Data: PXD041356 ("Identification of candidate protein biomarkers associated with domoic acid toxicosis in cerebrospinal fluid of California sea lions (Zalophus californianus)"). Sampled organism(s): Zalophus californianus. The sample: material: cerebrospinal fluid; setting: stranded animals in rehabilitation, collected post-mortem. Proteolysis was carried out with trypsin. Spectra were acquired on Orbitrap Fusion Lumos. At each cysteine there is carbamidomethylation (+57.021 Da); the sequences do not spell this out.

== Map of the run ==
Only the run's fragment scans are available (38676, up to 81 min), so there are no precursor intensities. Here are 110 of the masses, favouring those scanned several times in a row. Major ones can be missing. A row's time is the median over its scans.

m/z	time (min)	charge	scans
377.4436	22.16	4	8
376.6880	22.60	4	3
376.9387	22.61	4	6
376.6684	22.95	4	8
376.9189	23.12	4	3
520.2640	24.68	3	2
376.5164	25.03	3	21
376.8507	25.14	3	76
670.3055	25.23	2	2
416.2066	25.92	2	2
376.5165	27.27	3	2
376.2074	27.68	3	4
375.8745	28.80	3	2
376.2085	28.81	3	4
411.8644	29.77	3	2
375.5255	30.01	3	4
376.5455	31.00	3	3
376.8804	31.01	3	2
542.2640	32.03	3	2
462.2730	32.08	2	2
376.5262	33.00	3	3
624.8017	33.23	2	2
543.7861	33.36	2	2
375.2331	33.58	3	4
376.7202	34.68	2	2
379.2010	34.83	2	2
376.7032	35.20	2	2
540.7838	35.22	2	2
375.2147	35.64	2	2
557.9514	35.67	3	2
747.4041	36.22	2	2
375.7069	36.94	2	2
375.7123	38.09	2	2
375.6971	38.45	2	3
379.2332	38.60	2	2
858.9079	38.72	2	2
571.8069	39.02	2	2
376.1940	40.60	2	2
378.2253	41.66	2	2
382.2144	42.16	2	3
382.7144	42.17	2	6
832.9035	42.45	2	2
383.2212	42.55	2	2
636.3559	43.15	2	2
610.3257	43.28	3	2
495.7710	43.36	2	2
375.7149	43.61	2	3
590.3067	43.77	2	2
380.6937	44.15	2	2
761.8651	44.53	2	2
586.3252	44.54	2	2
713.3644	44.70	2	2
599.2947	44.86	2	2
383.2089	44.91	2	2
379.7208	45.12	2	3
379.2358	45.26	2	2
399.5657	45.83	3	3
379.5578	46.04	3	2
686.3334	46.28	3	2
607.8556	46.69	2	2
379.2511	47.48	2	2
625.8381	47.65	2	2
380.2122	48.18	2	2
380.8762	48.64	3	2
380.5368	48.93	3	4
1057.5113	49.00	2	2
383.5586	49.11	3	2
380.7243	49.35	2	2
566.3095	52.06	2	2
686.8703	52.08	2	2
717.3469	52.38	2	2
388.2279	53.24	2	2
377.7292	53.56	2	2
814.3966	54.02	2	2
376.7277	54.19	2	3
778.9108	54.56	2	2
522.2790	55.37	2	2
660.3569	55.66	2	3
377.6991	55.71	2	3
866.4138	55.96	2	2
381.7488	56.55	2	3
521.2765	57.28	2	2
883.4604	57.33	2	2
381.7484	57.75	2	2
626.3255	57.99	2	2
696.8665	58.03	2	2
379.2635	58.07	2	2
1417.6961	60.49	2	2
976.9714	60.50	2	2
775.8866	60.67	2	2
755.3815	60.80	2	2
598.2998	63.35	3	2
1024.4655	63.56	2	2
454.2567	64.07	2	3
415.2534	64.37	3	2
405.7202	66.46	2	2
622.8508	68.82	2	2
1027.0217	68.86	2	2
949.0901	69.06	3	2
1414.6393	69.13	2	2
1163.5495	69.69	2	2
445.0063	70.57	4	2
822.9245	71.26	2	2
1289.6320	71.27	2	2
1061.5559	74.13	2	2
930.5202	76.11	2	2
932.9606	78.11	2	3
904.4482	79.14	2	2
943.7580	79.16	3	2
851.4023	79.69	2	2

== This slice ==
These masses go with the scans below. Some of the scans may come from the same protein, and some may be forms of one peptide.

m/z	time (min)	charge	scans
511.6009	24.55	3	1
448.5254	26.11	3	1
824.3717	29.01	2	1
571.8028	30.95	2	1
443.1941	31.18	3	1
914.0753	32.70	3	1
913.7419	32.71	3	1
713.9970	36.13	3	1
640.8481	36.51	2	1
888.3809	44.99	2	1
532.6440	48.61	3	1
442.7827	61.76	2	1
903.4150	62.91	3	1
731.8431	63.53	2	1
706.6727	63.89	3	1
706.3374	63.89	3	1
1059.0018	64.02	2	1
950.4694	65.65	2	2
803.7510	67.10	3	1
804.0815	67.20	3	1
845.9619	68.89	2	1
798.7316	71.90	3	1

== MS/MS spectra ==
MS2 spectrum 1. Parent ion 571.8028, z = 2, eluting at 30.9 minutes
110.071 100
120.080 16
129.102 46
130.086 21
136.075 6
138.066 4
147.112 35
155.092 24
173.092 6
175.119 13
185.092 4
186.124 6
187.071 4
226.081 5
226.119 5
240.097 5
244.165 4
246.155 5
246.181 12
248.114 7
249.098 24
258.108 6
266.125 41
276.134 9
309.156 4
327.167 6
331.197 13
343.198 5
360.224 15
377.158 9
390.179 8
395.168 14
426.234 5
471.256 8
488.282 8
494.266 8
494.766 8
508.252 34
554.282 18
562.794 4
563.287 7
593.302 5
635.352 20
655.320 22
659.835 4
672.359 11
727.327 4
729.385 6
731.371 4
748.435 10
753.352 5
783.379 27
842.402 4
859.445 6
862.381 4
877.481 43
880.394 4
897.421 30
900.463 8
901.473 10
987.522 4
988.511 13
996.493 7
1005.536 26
Leading candidate: HQEIFQNVK
ID confidence: 0.99
Alternatives: none in contention
Protein: Spectrin beta chain (SPTB, A0A6J2AYR9)
Peak assignments:
m/z 110.07: H immonium
m/z 120.08: F immonium
m/z 129.10: y1-18
m/z 130.09: y1-17
m/z 147.11: y1
m/z 240.10: int(QE-18)
m/z 246.18: y2
m/z 248.11: b2-18
m/z 249.10: b2-17
m/z 258.11: int(QE)
m/z 266.13: b2
m/z 276.13: int(FQ)
m/z 343.20: y3-17
m/z 360.22: y3
m/z 377.16: b3-18
m/z 390.18: int(FQN)
m/z 395.17: b3
m/z 471.26: y4-17
m/z 488.28: y4
m/z 494.27: y8-18^2+
m/z 494.77: y8-18^2+ isotope
m/z 508.25: b4
m/z 562.79: p-18^2+
m/z 563.29: p-17^2+
m/z 635.35: y5
m/z 655.32: b5
m/z 748.44: y6
m/z 783.38: b6
m/z 877.48: y7
m/z 880.39: b7-17
m/z 897.42: b7
m/z 987.52: y8-18
m/z 988.51: y8-17
m/z 996.49: b8
m/z 1005.54: y8

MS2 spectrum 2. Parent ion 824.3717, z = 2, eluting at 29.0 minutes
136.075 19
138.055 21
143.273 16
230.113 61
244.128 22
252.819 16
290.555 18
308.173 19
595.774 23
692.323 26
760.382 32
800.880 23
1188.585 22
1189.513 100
Leading candidate: TQQTPTEEDNEDLK
ID confidence: 0.60
Alternatives: none in contention
Protein: Protein SOGA3 (SOGA3, A0A6J2DRY4), if the peptide is right
Peak assignments:
m/z 230.11: b2
m/z 1189.51: y10

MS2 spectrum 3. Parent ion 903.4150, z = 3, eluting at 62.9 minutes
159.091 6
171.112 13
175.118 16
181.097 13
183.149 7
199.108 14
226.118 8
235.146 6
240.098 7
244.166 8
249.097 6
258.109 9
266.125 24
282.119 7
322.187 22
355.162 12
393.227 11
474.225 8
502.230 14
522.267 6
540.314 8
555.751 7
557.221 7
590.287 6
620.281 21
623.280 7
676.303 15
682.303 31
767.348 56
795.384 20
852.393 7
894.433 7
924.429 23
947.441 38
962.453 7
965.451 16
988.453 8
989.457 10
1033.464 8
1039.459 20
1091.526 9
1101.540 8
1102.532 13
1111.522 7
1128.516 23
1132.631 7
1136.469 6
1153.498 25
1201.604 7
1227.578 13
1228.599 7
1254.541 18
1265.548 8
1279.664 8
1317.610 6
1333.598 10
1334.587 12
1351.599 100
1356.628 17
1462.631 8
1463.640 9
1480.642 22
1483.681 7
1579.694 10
Leading candidate: unidentified
Some peaks fit a peptide that may have been co-isolated: HQPQEFPTYVEPTNDEICEAFR (3+), giving y1 175.12, b2 266.13, y2 322.19, y3 393.23, y4 522.27, b5 620.28, y5 682.30, b6 767.35, y6 795.38, y7 924.43, b8 965.45, b9 1128.52, y9 1153.50, b10 1227.58, y10 1254.54, y11 1351.60, b11 1356.63, y12 1480.64

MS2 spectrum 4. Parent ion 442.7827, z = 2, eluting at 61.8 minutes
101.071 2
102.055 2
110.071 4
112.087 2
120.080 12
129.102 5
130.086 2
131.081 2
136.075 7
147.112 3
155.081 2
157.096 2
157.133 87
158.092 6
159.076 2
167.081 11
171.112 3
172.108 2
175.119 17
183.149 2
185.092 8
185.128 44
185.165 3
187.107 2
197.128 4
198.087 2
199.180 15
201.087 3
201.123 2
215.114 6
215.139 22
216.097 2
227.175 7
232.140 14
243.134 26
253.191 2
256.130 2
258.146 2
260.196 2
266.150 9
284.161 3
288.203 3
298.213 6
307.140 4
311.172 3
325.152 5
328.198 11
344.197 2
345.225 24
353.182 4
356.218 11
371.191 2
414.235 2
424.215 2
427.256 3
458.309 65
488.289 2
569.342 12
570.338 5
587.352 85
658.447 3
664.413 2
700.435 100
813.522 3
Leading candidate: ALLEILGR
ID confidence: 0.99
Alternatives: none in contention
Protein: Hydroxyacylglutathione hydrolase, mitochondrial (HAGH, A0A6J2EJW5)
Peak assignments:
m/z 102.06: E immonium
m/z 112.09: R-17 immonium
m/z 157.13: a2
m/z 158.09: y1-17
m/z 171.11: int(LG)
m/z 175.12: y1
m/z 185.13: b2
m/z 199.18: int(LL-28)
m/z 215.11: y2-17
m/z 215.14: int(LE-28)
m/z 227.18: int(LL)
m/z 232.14: y2
m/z 243.13: int(LE)
m/z 298.21: b3
m/z 328.20: y3-17
m/z 345.23: y3
m/z 356.22: int(LLE)
m/z 427.26: b4
m/z 458.31: y4
m/z 569.34: y5-18
m/z 587.35: y5
m/z 700.44: y6
m/z 813.52: y7

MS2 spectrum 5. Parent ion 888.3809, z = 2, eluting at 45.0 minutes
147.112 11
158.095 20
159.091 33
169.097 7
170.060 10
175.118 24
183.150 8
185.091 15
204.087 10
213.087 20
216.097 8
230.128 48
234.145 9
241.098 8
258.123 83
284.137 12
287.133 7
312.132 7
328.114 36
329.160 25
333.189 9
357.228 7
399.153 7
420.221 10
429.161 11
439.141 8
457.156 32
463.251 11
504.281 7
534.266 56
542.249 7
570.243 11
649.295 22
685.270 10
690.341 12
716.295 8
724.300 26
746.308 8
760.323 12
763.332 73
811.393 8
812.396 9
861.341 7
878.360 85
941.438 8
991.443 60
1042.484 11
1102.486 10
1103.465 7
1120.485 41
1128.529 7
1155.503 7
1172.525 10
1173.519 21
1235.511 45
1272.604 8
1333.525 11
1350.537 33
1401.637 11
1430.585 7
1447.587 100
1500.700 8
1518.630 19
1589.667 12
Leading candidate: WAAPDDELDNDNSSAR
ID confidence: 0.99
Alternatives: none in contention
Protein: Spectrin beta chain (SPTB, A0A6J2AYR9)
Peak assignments:
m/z 159.09: W immonium
m/z 169.10: int(AP)
m/z 175.12: y1
m/z 185.09: int(PD-28)
m/z 213.09: int(PD)
m/z 230.13: a2
m/z 258.12: b2
m/z 328.11: int(PDD)
m/z 329.16: b3
m/z 333.19: y3
m/z 399.15: int(APDD)
m/z 420.22: y4
m/z 457.16: int(PDDE)
m/z 534.27: y5
m/z 570.24: int(PDDEL)
m/z 649.30: y6
m/z 685.27: int(PDDELD)
m/z 724.30: y13^2+
m/z 746.31: y7-17
m/z 763.33: y7
m/z 878.36: y8
m/z 991.44: y9
m/z 1103.47: y10-17
m/z 1120.49: y10
m/z 1235.51: y11
m/z 1350.54: y12
m/z 1447.59: y13
m/z 1518.63: y14
m/z 1589.67: y15

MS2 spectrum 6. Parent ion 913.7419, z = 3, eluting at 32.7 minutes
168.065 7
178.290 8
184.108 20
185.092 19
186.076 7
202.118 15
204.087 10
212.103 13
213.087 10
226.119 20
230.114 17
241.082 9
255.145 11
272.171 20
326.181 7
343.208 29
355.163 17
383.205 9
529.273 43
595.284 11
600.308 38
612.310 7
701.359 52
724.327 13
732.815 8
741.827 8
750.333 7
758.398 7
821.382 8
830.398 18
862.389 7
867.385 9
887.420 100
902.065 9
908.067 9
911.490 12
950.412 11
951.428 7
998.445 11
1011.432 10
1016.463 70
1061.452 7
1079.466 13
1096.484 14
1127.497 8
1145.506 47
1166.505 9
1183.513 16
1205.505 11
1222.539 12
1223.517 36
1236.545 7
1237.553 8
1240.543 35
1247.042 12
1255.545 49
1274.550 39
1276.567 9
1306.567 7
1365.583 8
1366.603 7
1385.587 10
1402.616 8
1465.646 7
Leading candidate: QTPERPEEESGPQEEEGETAGEAPR
ID confidence: 0.99
Alternatives: none in contention
Protein: Spectrin beta chain (SPTB, A0A6J2AYR9)
Peak assignments:
m/z 202.12: a2
m/z 212.10: b2-18
m/z 213.09: b2-17
m/z 226.12: int(PQ)
m/z 230.11: b2
m/z 255.15: y2-17
m/z 272.17: y2
m/z 326.18: y3-17
m/z 343.21: y3
m/z 355.16: int(PQE)
m/z 383.21: int(PER)
m/z 529.27: y5
m/z 595.28: b5-17
m/z 600.31: y6
m/z 612.31: b5
m/z 701.36: y7
m/z 724.33: b13-18^2+
m/z 741.83: y14-17^2+
m/z 750.33: y14^2+
m/z 821.38: b7-17
m/z 830.40: y8
m/z 887.42: y9
m/z 908.07: p-17^3+
m/z 950.41: b8-17
m/z 998.45: y10-18
m/z 1016.46: y10
m/z 1061.45: b19-18^2+
m/z 1079.47: b9-17
m/z 1096.48: b9
m/z 1127.50: y11-18
m/z 1145.51: y11
m/z 1166.51: b10-17
m/z 1183.51: b10
m/z 1222.54: b11-18
m/z 1223.52: b11-17
m/z 1240.54: b11
m/z 1247.04: y23-17^2+
m/z 1255.55: y23^2+
m/z 1274.55: y12
m/z 1385.59: y13-17
m/z 1402.62: y13
m/z 1465.65: b13

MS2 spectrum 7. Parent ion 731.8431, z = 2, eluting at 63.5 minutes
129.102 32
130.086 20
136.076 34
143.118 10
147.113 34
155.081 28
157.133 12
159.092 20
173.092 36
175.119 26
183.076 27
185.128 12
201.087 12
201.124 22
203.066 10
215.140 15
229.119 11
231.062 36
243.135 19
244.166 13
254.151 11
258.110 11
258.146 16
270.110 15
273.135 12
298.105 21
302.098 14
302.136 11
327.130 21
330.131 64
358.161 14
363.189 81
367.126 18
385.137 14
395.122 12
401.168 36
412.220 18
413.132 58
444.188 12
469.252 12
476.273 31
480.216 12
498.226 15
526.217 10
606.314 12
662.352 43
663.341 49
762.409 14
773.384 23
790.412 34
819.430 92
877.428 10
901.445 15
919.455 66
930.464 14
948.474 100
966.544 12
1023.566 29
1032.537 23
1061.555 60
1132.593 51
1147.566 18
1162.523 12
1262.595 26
Leading candidate: EADDLEQWISEK
ID confidence: 0.99
Alternatives: none in contention
Protein: Spectrin beta chain (SPTB, A0A6J2AYR9)
Peak assignments:
m/z 129.10: y1-18
m/z 130.09: y1-17
m/z 147.11: y1
m/z 159.09: W immonium
m/z 173.09: a2
m/z 183.08: b2-18
m/z 201.09: b2
m/z 258.15: y2-18
m/z 298.11: b3-18
m/z 302.10: int(ADD)
m/z 358.16: int(DLE)
m/z 363.19: y3
m/z 413.13: b4-18
m/z 444.19: int(EQW)
m/z 476.27: y4
m/z 526.22: b5-18
m/z 662.35: y5
m/z 773.38: y6-17
m/z 790.41: y6
m/z 901.45: y7-18
m/z 919.46: y7
m/z 1032.54: y8
m/z 1147.57: y9
m/z 1262.60: y10
Probably mixed in: DDVALEGVGHFFR (2+), giving y1 175.12, b2 231.06, b3 330.13, b4 401.17, y4 606.31, y5 663.34, y6 762.41, y7 819.43, y8 948.47, y9 1061.56, y10 1132.59

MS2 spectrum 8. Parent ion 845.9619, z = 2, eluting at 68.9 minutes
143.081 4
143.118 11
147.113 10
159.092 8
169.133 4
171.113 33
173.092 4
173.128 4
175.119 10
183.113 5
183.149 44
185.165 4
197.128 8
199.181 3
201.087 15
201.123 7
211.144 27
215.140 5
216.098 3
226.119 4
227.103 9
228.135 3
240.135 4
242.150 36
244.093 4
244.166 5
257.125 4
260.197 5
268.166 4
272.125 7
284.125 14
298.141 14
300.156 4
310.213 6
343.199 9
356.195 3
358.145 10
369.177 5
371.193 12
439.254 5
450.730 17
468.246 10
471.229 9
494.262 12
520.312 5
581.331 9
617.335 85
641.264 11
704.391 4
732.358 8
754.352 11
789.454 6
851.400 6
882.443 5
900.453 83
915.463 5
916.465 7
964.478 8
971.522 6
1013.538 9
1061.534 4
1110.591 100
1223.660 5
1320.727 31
Leading candidate: VAAEPIPLPADPMELK
ID confidence: 0.99
Alternatives: none in contention
Protein: SURF1-like protein (LOC113934555, A0A6J2ETS6)
Peak assignments:
m/z 143.08: int(AA)
m/z 143.12: a2
m/z 147.11: y1
m/z 171.11: b2
m/z 173.09: int(AE-28)
m/z 183.15: int(PI-28)
m/z 201.09: int(AE)
m/z 211.14: int(PI)
m/z 227.10: int(EP)
m/z 242.15: b3
m/z 260.20: y2
m/z 272.13: int(AAE)
m/z 284.13: int(PAD)
m/z 298.14: int(AEP)
m/z 343.20: a4
m/z 358.15: int(PME)
m/z 369.18: int(AAEP)
m/z 371.19: b4
m/z 450.73: y8^2+
m/z 468.25: b5
m/z 471.23: int(PMEL)
m/z 494.26: int(PLPAD)
m/z 581.33: b6
m/z 617.34: y5
m/z 641.26: int(PADPME)
m/z 732.36: y6
m/z 882.44: y8-18
m/z 900.45: y8
m/z 1013.54: y9
m/z 1110.59: y10
m/z 1320.73: y12

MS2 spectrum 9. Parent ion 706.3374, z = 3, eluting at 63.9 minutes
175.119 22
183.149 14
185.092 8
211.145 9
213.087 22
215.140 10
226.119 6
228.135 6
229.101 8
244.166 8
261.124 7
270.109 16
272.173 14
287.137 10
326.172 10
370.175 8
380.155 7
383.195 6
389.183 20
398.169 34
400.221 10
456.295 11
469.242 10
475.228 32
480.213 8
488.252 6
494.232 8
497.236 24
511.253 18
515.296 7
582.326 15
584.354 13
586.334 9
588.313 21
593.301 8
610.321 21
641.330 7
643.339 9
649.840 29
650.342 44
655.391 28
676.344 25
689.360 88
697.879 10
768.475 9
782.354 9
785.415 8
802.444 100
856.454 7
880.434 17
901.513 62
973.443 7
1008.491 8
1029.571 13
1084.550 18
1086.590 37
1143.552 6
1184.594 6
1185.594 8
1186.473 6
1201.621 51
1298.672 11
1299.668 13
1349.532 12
Leading candidate: GVMDHLEQQAQGFPQEFR
ID confidence: 0.90
Alternatives: none in contention
Protein: Spectrin beta chain (SPTB, A0A6J2AYR9)
Peak assignments:
m/z 175.12: y1
m/z 226.12: y3^2+
m/z 676.34: y5
m/z 782.35: b7
m/z 880.43: y7
m/z 1008.49: y8

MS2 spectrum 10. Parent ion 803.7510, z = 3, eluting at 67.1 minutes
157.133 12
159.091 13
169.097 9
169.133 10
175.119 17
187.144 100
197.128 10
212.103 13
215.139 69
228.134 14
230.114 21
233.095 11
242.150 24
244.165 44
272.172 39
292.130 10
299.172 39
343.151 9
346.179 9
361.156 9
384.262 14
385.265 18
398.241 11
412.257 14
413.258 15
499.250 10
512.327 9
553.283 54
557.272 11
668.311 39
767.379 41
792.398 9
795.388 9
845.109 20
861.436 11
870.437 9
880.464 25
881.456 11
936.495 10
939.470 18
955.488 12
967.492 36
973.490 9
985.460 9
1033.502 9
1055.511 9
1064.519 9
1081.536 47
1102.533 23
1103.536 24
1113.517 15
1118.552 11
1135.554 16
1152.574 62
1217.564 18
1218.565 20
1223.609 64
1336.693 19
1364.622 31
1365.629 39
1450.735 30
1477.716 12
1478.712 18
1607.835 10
Leading candidate: TLMTQIDGVNLAANSLVDSGHPR
ID confidence: 0.99
Alternatives: none in contention
Protein: Spectrin beta chain (SPTB, A0A6J2AYR9)
Peak assignments:
m/z 175.12: y1
m/z 187.14: a2
m/z 197.13: b2-18
m/z 212.10: int(TQ-18)
m/z 215.14: b2
m/z 228.13: int(NL)
m/z 230.11: int(TQ)
m/z 233.10: int(MT)
m/z 242.15: int(QI)
m/z 272.17: y2
m/z 299.17: int(NLA)
m/z 346.18: b3
m/z 361.16: int(MTQ)
m/z 398.24: int(VNLA)
m/z 553.28: y5
m/z 557.27: b5-18
m/z 668.31: y6
m/z 767.38: y7
m/z 861.44: y17^2+
m/z 880.46: y8
m/z 967.49: y9
m/z 973.49: y19-17^2+
m/z 1055.51: b10-18
m/z 1064.52: y10-17
m/z 1081.54: y10
m/z 1135.55: y11-17
m/z 1152.57: y11
m/z 1223.61: y12
m/z 1336.69: y13
m/z 1450.74: y14

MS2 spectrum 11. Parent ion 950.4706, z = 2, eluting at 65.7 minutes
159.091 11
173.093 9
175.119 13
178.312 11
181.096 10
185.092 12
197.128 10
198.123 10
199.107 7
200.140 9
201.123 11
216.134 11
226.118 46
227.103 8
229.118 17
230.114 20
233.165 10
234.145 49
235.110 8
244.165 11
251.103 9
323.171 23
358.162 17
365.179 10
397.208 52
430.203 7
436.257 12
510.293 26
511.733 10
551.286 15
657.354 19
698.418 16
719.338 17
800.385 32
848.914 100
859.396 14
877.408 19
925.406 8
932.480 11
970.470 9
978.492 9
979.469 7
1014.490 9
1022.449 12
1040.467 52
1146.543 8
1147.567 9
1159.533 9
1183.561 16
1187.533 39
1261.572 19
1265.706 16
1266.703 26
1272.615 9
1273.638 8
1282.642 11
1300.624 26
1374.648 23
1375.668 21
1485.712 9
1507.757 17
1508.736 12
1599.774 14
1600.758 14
Leading candidate: TAGYPQVNVTNFTSSWK
ID confidence: 0.85
Alternatives: none in contention
Protein: Spectrin beta chain (SPTB, A0A6J2AYR9)
Peak assignments:
m/z 159.09: W immonium
m/z 173.09: b2
m/z 230.11: b3
m/z 970.47: y8
m/z 1014.49: b10-17
m/z 1183.56: y10
m/z 1282.64: y11
m/z 1375.67: b13-18
m/z 1507.76: y13

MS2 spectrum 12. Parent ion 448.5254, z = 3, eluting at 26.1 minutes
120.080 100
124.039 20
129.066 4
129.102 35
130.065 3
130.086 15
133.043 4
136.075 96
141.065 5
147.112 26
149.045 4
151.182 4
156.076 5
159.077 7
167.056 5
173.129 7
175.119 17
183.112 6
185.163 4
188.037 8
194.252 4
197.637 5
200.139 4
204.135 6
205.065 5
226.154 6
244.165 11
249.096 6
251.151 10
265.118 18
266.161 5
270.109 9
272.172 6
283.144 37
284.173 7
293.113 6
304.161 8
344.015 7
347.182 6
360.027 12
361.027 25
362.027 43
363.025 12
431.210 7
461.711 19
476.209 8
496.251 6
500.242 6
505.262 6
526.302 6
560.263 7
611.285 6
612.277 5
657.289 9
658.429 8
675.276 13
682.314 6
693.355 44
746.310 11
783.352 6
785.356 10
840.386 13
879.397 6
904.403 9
Leading candidate: FYEGTADEM(ox)HK
ID confidence: 0.99
Alternatives: none in contention
Protein: Hydroxyacylglutathione hydrolase, mitochondrial (HAGH, A0A6J2EJW5)
Peak assignments:
m/z 120.08: F immonium
m/z 129.10: y1-18
m/z 130.09: y1-17
m/z 136.08: Y immonium
m/z 147.11: y1
m/z 266.16: y2-18
m/z 283.14: a2
m/z 284.17: y2
m/z 431.21: y3
m/z 496.25: y4-64
m/z 675.28: y5
m/z 682.31: y6-64
m/z 746.31: y6
m/z 840.39: y8-64

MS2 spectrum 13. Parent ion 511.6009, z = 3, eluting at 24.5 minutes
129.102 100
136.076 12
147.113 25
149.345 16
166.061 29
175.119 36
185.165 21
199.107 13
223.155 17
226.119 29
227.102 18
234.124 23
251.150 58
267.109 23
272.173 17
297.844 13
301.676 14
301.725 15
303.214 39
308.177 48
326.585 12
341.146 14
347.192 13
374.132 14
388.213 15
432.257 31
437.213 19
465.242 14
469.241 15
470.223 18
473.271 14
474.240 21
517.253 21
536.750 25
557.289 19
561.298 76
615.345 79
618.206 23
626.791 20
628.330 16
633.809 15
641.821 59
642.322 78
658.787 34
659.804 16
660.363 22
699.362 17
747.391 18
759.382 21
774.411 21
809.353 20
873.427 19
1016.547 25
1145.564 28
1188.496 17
Leading candidate: LHHELENVEEKR
ID confidence: 0.99
Alternatives: none in contention
Protein: Protein SOGA3 (SOGA3, A0A6J2DRY4)
Peak assignments:
m/z 175.12: y1
m/z 223.16: a2
m/z 251.15: b2
m/z 303.21: y2
m/z 388.21: b3
m/z 432.26: y3
m/z 437.21: b7^2+
m/z 517.25: b4
m/z 561.30: y4
m/z 641.82: y10^2+
m/z 642.32: y10^2+ isotope
m/z 660.36: y5
m/z 759.38: b6
m/z 774.41: y6
m/z 873.43: b7
m/z 1016.55: y8
m/z 1145.56: y9

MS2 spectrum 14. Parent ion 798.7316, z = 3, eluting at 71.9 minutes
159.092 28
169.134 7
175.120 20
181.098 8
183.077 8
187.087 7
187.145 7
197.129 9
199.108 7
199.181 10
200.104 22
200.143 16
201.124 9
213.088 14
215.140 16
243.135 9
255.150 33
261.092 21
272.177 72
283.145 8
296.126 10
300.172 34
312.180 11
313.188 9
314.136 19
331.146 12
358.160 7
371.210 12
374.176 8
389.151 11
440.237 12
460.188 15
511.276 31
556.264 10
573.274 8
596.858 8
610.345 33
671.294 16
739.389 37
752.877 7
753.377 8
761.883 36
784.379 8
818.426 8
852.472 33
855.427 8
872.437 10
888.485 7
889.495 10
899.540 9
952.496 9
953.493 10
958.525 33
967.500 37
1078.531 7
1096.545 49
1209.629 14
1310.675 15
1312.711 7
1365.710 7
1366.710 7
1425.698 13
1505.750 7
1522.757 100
Leading candidate: WLAQMEIPDTLEDLEVAQHR
ID confidence: 0.99
Alternatives: none in contention
Protein: Spectrin beta chain (SPTB, A0A6J2AYR9)
Peak assignments:
m/z 159.09: W immonium
m/z 175.12: y1
m/z 187.15: int(TL-28)
m/z 197.13: int(TL-18)
m/z 200.10: int(AQ)
m/z 213.09: int(PD)
m/z 215.14: int(TL)
m/z 243.14: int(EI)
m/z 261.09: int(ME)
m/z 272.18: a2
m/z 296.13: int(PDT-18)
m/z 300.17: b2
m/z 312.18: y2
m/z 313.19: int(LAQ)
m/z 314.14: int(PDT)
m/z 331.15: int(AQM)
m/z 358.16: int(LED)
m/z 371.21: b3
m/z 374.18: int(MEI)
m/z 389.15: int(QME)
m/z 440.24: y3
m/z 460.19: int(AQME)
m/z 511.28: y4
m/z 556.26: int(PDTLE)
m/z 610.35: y5
m/z 671.29: int(PDTLED)
m/z 739.39: y6
m/z 752.88: y13-18^2+
m/z 753.38: y13-18^2+ isotope
m/z 761.88: y13^2+
m/z 818.43: y14^2+
m/z 852.47: y7
m/z 872.44: b7
m/z 967.50: y8
m/z 1078.53: y9-18
m/z 1096.55: y9
m/z 1209.63: y10
m/z 1310.68: y11
m/z 1425.70: y12
m/z 1522.76: y13

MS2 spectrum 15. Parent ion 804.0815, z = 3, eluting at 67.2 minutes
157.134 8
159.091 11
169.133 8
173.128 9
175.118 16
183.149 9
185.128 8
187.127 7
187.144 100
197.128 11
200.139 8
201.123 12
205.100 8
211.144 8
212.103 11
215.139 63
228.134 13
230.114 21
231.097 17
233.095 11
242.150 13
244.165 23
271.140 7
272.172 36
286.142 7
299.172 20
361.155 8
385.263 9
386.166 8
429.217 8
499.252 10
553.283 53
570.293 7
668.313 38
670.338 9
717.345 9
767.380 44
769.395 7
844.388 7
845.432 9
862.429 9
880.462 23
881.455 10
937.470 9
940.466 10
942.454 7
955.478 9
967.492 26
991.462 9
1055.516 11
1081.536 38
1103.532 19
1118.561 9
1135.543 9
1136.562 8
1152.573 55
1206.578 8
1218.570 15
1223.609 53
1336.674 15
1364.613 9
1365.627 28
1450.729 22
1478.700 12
Leading candidate: TLMTQIDGVNLAANSLVDSGHPR with an M+1 precursor
ID confidence: 0.99
Alternatives: none in contention
Protein: Spectrin beta chain (SPTB, A0A6J2AYR9)
Peak assignments:
m/z 157.13: int(LA-28)
m/z 173.13: int(SL-28)
m/z 175.12: y1
m/z 185.13: int(LA)
m/z 187.14: a2
m/z 197.13: b2-18
m/z 200.14: int(NL-28)
m/z 201.12: int(SL)
m/z 205.10: int(MT-28)
m/z 212.10: int(TQ-18)
m/z 215.14: b2
m/z 228.13: int(NL)
m/z 230.11: int(TQ)
m/z 233.10: int(MT)
m/z 242.15: int(QI)
m/z 271.14: int(GVN)
m/z 272.17: y2
m/z 286.14: int(IDG)
m/z 299.17: int(NLA)
m/z 361.16: int(MTQ)
m/z 386.17: int(DGVN)
m/z 429.22: b4-18
m/z 553.28: y5
m/z 668.31: y6
m/z 767.38: y7
m/z 880.46: y8
m/z 942.45: b9-17
m/z 967.49: y9
m/z 1055.52: b10-18
m/z 1081.54: y10
m/z 1135.54: y11-17
m/z 1152.57: y11
m/z 1206.58: y12-17
m/z 1223.61: y12
m/z 1450.73: y14

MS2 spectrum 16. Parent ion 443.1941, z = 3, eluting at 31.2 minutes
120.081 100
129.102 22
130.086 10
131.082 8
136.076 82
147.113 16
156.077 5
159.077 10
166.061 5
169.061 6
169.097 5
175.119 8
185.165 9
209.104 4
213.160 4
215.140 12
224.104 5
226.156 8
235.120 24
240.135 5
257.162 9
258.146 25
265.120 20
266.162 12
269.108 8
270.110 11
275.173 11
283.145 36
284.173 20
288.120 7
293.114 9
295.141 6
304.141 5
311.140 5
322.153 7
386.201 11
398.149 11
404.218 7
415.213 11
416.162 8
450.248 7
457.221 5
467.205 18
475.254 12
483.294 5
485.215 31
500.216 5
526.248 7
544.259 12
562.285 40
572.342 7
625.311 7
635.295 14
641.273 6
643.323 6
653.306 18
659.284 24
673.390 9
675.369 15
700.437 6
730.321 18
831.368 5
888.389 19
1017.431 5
Compared with scan 12, the neutral mass is about 15.99 Da lighter. Recurring here: scan 12's y1 and y2. Moved by the same mass: scan 12's y3 to 415.21, y5 to 659.28, y6 to 730.32.
Leading candidate: FYEGTADEMHK
ID confidence: 0.99
Alternatives: none in contention
Protein: Hydroxyacylglutathione hydrolase, mitochondrial (HAGH, A0A6J2EJW5)
Peak assignments:
m/z 120.08: F immonium
m/z 129.10: y1-18
m/z 130.09: y1-17
m/z 131.08: int(GT-28)
m/z 136.08: Y immonium
m/z 147.11: y1
m/z 159.08: int(GT)
m/z 265.12: int(YE-28)
m/z 266.16: y2-18
m/z 269.11: int(MH)
m/z 270.11: int(EGT-18)
m/z 283.15: a2
m/z 284.17: y2
m/z 288.12: int(EGT)
m/z 293.11: int(YE)
m/z 311.14: b2
m/z 398.15: int(EMH)
m/z 415.21: y3
m/z 500.22: y9-18^2+
m/z 526.25: y4-18
m/z 544.26: y4
m/z 641.27: y5-18
m/z 659.28: y5
m/z 730.32: y6
m/z 831.37: y7
m/z 888.39: y8
m/z 1017.43: y9

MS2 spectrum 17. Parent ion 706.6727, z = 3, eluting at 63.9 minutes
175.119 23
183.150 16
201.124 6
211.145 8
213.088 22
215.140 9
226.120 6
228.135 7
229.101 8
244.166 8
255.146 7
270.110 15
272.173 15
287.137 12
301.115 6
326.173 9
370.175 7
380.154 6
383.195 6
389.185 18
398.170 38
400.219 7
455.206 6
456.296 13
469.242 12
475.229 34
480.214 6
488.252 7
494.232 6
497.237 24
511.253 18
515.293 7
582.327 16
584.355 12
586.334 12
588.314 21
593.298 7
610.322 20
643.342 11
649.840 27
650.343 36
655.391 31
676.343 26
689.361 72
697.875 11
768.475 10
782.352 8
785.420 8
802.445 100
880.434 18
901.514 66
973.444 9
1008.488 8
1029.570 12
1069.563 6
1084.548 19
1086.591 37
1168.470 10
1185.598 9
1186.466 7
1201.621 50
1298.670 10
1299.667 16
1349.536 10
Leading candidate: GVMDHLEQQAQGFPQEFR with an M+1 precursor
ID confidence: 0.60
Alternatives: none in contention
Protein: Spectrin beta chain (SPTB, A0A6J2AYR9), if the peptide is right
Peak assignments:
m/z 175.12: y1
m/z 226.12: y3^2+
m/z 676.34: y5
m/z 782.35: b7
m/z 880.43: y7
m/z 1008.49: y8

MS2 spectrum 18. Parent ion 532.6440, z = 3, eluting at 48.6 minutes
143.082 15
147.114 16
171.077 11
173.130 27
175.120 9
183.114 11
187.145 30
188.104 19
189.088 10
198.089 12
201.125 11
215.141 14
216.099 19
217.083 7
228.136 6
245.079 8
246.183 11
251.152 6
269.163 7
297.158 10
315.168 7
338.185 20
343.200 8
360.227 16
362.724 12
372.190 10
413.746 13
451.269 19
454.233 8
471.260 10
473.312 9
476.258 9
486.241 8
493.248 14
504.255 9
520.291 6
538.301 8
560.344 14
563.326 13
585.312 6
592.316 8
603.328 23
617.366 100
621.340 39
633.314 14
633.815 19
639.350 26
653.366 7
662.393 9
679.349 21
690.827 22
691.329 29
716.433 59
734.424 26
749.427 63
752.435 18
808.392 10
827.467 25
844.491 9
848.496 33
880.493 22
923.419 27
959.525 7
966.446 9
Leading candidate: VTHLSTLQVGSLNVK
ID confidence: 0.99
Alternatives: none in contention
Protein: Hydroxyacylglutathione hydrolase, mitochondrial (HAGH, A0A6J2EJW5)
Peak assignments:
m/z 147.11: y1
m/z 171.08: int(ST-18)
m/z 173.13: a2
m/z 183.11: b2-18
m/z 187.15: int(TL-28)
m/z 189.09: int(ST)
m/z 201.13: b2
m/z 215.14: int(TL)
m/z 228.14: int(QV)
m/z 246.18: y2
m/z 251.15: int(HL)
m/z 297.16: int(SLN-18)
m/z 315.17: int(SLN)
m/z 338.19: b3
m/z 343.20: y3-17
m/z 360.23: y3
m/z 372.19: int(QVGS)
m/z 413.75: y8-18^2+
m/z 451.27: b4
m/z 473.31: y4
m/z 520.29: b5-18
m/z 538.30: b5
m/z 560.34: y5
m/z 617.37: y6
m/z 621.34: b6-18
m/z 639.35: b6
m/z 716.43: y7
m/z 734.42: b7-18
m/z 752.44: b7
m/z 827.47: y8-17
m/z 844.49: y8
m/z 880.49: b8

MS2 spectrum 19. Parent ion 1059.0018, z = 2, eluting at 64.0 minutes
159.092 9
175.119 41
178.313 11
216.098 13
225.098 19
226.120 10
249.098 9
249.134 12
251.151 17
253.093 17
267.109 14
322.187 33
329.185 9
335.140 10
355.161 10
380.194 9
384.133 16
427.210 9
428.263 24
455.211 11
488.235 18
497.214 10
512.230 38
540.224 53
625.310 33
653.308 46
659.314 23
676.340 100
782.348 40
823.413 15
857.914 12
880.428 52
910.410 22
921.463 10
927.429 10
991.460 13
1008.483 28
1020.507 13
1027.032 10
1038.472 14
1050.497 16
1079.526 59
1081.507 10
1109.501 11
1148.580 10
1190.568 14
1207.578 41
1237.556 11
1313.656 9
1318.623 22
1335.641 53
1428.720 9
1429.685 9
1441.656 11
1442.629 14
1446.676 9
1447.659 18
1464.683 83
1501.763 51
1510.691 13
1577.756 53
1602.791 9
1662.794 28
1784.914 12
Same neutral mass as scan 9, in a different charge state and at about the same time. The peaks in common include scan 9's b7, y1, y5, y7 and y8.
Leading candidate: GVMDHLEQQAQGFPQEFR
ID confidence: 0.99
Alternatives: none in contention
Protein: Spectrin beta chain (SPTB, A0A6J2AYR9)
Peak assignments:
m/z 175.12: y1
m/z 225.10: int(DH-28)
m/z 226.12: int(PQ)
m/z 251.15: int(HL)
m/z 253.09: int(DH)
m/z 322.19: y2
m/z 355.16: int(PQE)
m/z 380.19: int(HLE)
m/z 384.13: int(MDH)
m/z 497.21: int(MDHL)
m/z 512.23: a5
m/z 540.22: b5
m/z 625.31: a6
m/z 653.31: b6
m/z 659.31: y5-17
m/z 676.34: y5
m/z 782.35: b7
m/z 823.41: y6
m/z 857.91: y14^2+
m/z 880.43: y7
m/z 910.41: b8
m/z 991.46: y8-17
m/z 1008.48: y8
m/z 1038.47: b9
m/z 1050.50: p-17^2+
m/z 1079.53: y9
m/z 1081.51: a10
m/z 1109.50: b10
m/z 1190.57: y10-17
m/z 1207.58: y10
m/z 1237.56: b11
m/z 1318.62: y11-17
m/z 1335.64: y11
m/z 1441.66: b13
m/z 1446.68: y12-18
m/z 1447.66: y12-17
m/z 1464.68: y12
m/z 1577.76: y13

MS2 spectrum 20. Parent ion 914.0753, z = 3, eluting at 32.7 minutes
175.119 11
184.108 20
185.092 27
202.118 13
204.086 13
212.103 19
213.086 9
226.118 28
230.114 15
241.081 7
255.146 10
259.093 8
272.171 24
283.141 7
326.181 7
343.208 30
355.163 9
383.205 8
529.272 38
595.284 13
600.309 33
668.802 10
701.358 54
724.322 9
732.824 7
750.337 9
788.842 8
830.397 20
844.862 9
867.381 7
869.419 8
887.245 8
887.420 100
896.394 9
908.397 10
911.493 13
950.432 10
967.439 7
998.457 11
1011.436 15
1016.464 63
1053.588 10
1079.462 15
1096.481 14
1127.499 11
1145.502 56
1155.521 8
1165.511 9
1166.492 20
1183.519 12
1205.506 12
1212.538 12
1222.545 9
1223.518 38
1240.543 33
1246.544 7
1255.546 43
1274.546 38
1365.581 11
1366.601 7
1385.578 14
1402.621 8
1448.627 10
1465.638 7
Leading candidate: QTPERPEEESGPQEEEGETAGEAPR with an M+1 precursor
ID confidence: 0.99
Alternatives: none in contention
Protein: Spectrin beta chain (SPTB, A0A6J2AYR9)
Peak assignments:
m/z 175.12: y1
m/z 202.12: a2
m/z 212.10: b2-18
m/z 213.09: b2-17
m/z 226.12: int(PQ)
m/z 230.11: b2
m/z 241.08: int(EE-18)
m/z 255.15: y2-17
m/z 259.09: int(EE)
m/z 272.17: y2
m/z 283.14: int(GPQ)
m/z 326.18: y3-17
m/z 343.21: y3
m/z 355.16: int(PQE)
m/z 383.21: int(PER)
m/z 529.27: y5
m/z 595.28: b5-17
m/z 600.31: y6
m/z 701.36: y7
m/z 724.32: b13-18^2+
m/z 750.34: y14^2+
m/z 788.84: b14-18^2+
m/z 830.40: y8
m/z 887.42: y9
m/z 967.44: b8
m/z 998.46: y10-18
m/z 1016.46: y10
m/z 1079.46: b9-17
m/z 1096.48: b9
m/z 1127.50: y11-18
m/z 1145.50: y11
m/z 1155.52: a10
m/z 1165.51: b10-18
m/z 1166.49: b10-17
m/z 1183.52: b10
m/z 1223.52: b11-17
m/z 1240.54: b11
m/z 1246.54: y23-18^2+
m/z 1255.55: y23^2+
m/z 1274.55: y12
m/z 1385.58: y13-17
m/z 1448.63: b13-17

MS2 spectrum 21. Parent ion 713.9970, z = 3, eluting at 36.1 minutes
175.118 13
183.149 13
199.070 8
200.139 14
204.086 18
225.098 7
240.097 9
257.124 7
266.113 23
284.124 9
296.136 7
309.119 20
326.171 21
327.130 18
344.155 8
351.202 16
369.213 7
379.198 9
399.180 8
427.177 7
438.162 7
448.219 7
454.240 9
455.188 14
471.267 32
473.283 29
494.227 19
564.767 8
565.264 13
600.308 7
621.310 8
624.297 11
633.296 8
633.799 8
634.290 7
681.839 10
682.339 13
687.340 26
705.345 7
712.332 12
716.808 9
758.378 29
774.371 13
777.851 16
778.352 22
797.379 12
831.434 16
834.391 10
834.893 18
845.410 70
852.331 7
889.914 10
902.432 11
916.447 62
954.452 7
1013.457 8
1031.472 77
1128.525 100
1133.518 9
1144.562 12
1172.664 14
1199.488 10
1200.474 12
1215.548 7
Leading candidate: ESQQLMASHPEQGEDIGQR
ID confidence: 0.99
Alternatives: none in contention
Protein: Spectrin beta chain (SPTB, A0A6J2AYR9)
Peak assignments:
m/z 175.12: y1
m/z 199.07: b2-18
m/z 296.14: int(ASH)
m/z 327.13: b3-18
m/z 344.16: int(SQQ)
m/z 427.18: int(MASH)
m/z 455.19: b4-18
m/z 473.28: y4
m/z 564.77: y10^2+
m/z 624.30: y11-18^2+
m/z 633.30: y11^2+
m/z 633.80: y11^2+ isotope
m/z 712.33: y13^2+
m/z 774.37: y7
m/z 777.85: y14^2+
m/z 778.35: y14^2+ isotope
m/z 834.39: y15^2+
m/z 834.89: y15^2+ isotope
m/z 889.91: y16-17^2+
m/z 902.43: y8
m/z 1013.46: y9-18
m/z 1031.47: y9
m/z 1128.53: y10

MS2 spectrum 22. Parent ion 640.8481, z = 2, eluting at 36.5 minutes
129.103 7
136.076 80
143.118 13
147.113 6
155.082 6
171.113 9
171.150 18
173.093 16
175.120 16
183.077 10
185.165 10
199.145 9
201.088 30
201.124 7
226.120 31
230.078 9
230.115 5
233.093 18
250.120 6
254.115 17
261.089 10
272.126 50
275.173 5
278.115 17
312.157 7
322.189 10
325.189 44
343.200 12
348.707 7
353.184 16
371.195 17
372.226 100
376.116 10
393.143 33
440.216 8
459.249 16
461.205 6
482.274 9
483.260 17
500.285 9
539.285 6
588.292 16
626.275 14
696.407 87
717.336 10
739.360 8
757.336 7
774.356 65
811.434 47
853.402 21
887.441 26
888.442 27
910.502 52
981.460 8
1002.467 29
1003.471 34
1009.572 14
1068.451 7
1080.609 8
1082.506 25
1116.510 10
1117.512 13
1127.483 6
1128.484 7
Leading candidate: EAAVVDPVQPQK
ID confidence: 0.99
Alternatives: none in contention
Protein: Hydroxyacylglutathione hydrolase, mitochondrial (HAGH, A0A6J2EJW5)
Peak assignments:
m/z 129.10: y1-18
m/z 147.11: y1
m/z 173.09: a2
m/z 183.08: b2-18
m/z 201.09: b2
m/z 254.12: b3-18
m/z 272.13: b3
m/z 275.17: y2
m/z 312.16: int(VDP)
m/z 325.19: int(PVQ)
m/z 343.20: a4
m/z 348.71: y6^2+
m/z 353.18: b4-18
m/z 371.20: b4
m/z 372.23: y3
m/z 440.22: int(DPVQ)
m/z 482.27: y4-18
m/z 483.26: y4-17
m/z 500.29: y4
m/z 696.41: y6
m/z 811.43: y7
m/z 910.50: y8
m/z 1009.57: y9
m/z 1080.61: y10
Probably mixed in: YNDLGEEHFR (2+), giving y1 175.12, b2 278.12, y2 322.19, b3 393.14, y3 459.25, y4 588.29, y5 717.34, y6 774.36, y7 887.44, y8 1002.47, y9 1116.51

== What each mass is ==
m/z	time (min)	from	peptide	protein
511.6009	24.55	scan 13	LHHELENVEEKR	SOGA3
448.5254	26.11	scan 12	FYEGTADEM(ox)HK	HAGH
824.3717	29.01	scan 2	TQQTPTEEDNEDLK (uncertain)	SOGA3, if the peptide is right
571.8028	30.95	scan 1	HQEIFQNVK	SPTB
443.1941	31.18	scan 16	FYEGTADEMHK	HAGH
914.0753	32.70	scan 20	QTPERPEEESGPQEEEGETAGEAPR with an M+1 precursor	SPTB
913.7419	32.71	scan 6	QTPERPEEESGPQEEEGETAGEAPR	SPTB
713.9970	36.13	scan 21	ESQQLMASHPEQGEDIGQR	SPTB
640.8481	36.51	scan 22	EAAVVDPVQPQK	HAGH
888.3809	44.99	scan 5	WAAPDDELDNDNSSAR	SPTB
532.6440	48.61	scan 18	VTHLSTLQVGSLNVK	HAGH
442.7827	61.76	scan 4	ALLEILGR	HAGH
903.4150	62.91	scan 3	unknown	-
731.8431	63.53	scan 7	EADDLEQWISEK	SPTB
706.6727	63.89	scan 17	GVMDHLEQQAQGFPQEFR with an M+1 precursor (uncertain)	SPTB, if the peptide is right
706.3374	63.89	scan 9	GVMDHLEQQAQGFPQEFR	SPTB
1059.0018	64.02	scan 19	GVMDHLEQQAQGFPQEFR	SPTB
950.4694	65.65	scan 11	TAGYPQVNVTNFTSSWK	SPTB
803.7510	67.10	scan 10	TLMTQIDGVNLAANSLVDSGHPR	SPTB
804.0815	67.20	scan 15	TLMTQIDGVNLAANSLVDSGHPR with an M+1 precursor	SPTB
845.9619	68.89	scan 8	VAAEPIPLPADPMELK	SURF1-like protein (A0A6J2ETS6)
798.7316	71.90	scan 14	WLAQMEIPDTLEDLEVAQHR	SPTB

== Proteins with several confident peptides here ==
- Scans 1, 5, 6, 7, 9, 10, 11, 14, 15, 19, 20 and 21: 9 peptides of Spectrin beta chain (SPTB, A0A6J2AYR9). These scans cover residues 23-38, 187-203, 797-814, 870-889, 899-921, 1017-1035, 1113-1121, 1698-1709 and 2080-2104 of its 2326 residues. Scan 17 may belong here too.
- Scans 4, 12, 16, 18 and 22: 4 peptides of Hydroxyacylglutathione hydrolase, mitochondrial (HAGH, A0A6J2EJW5). These scans cover residues 73-84, 138-152 and 193-211 of its 309 residues.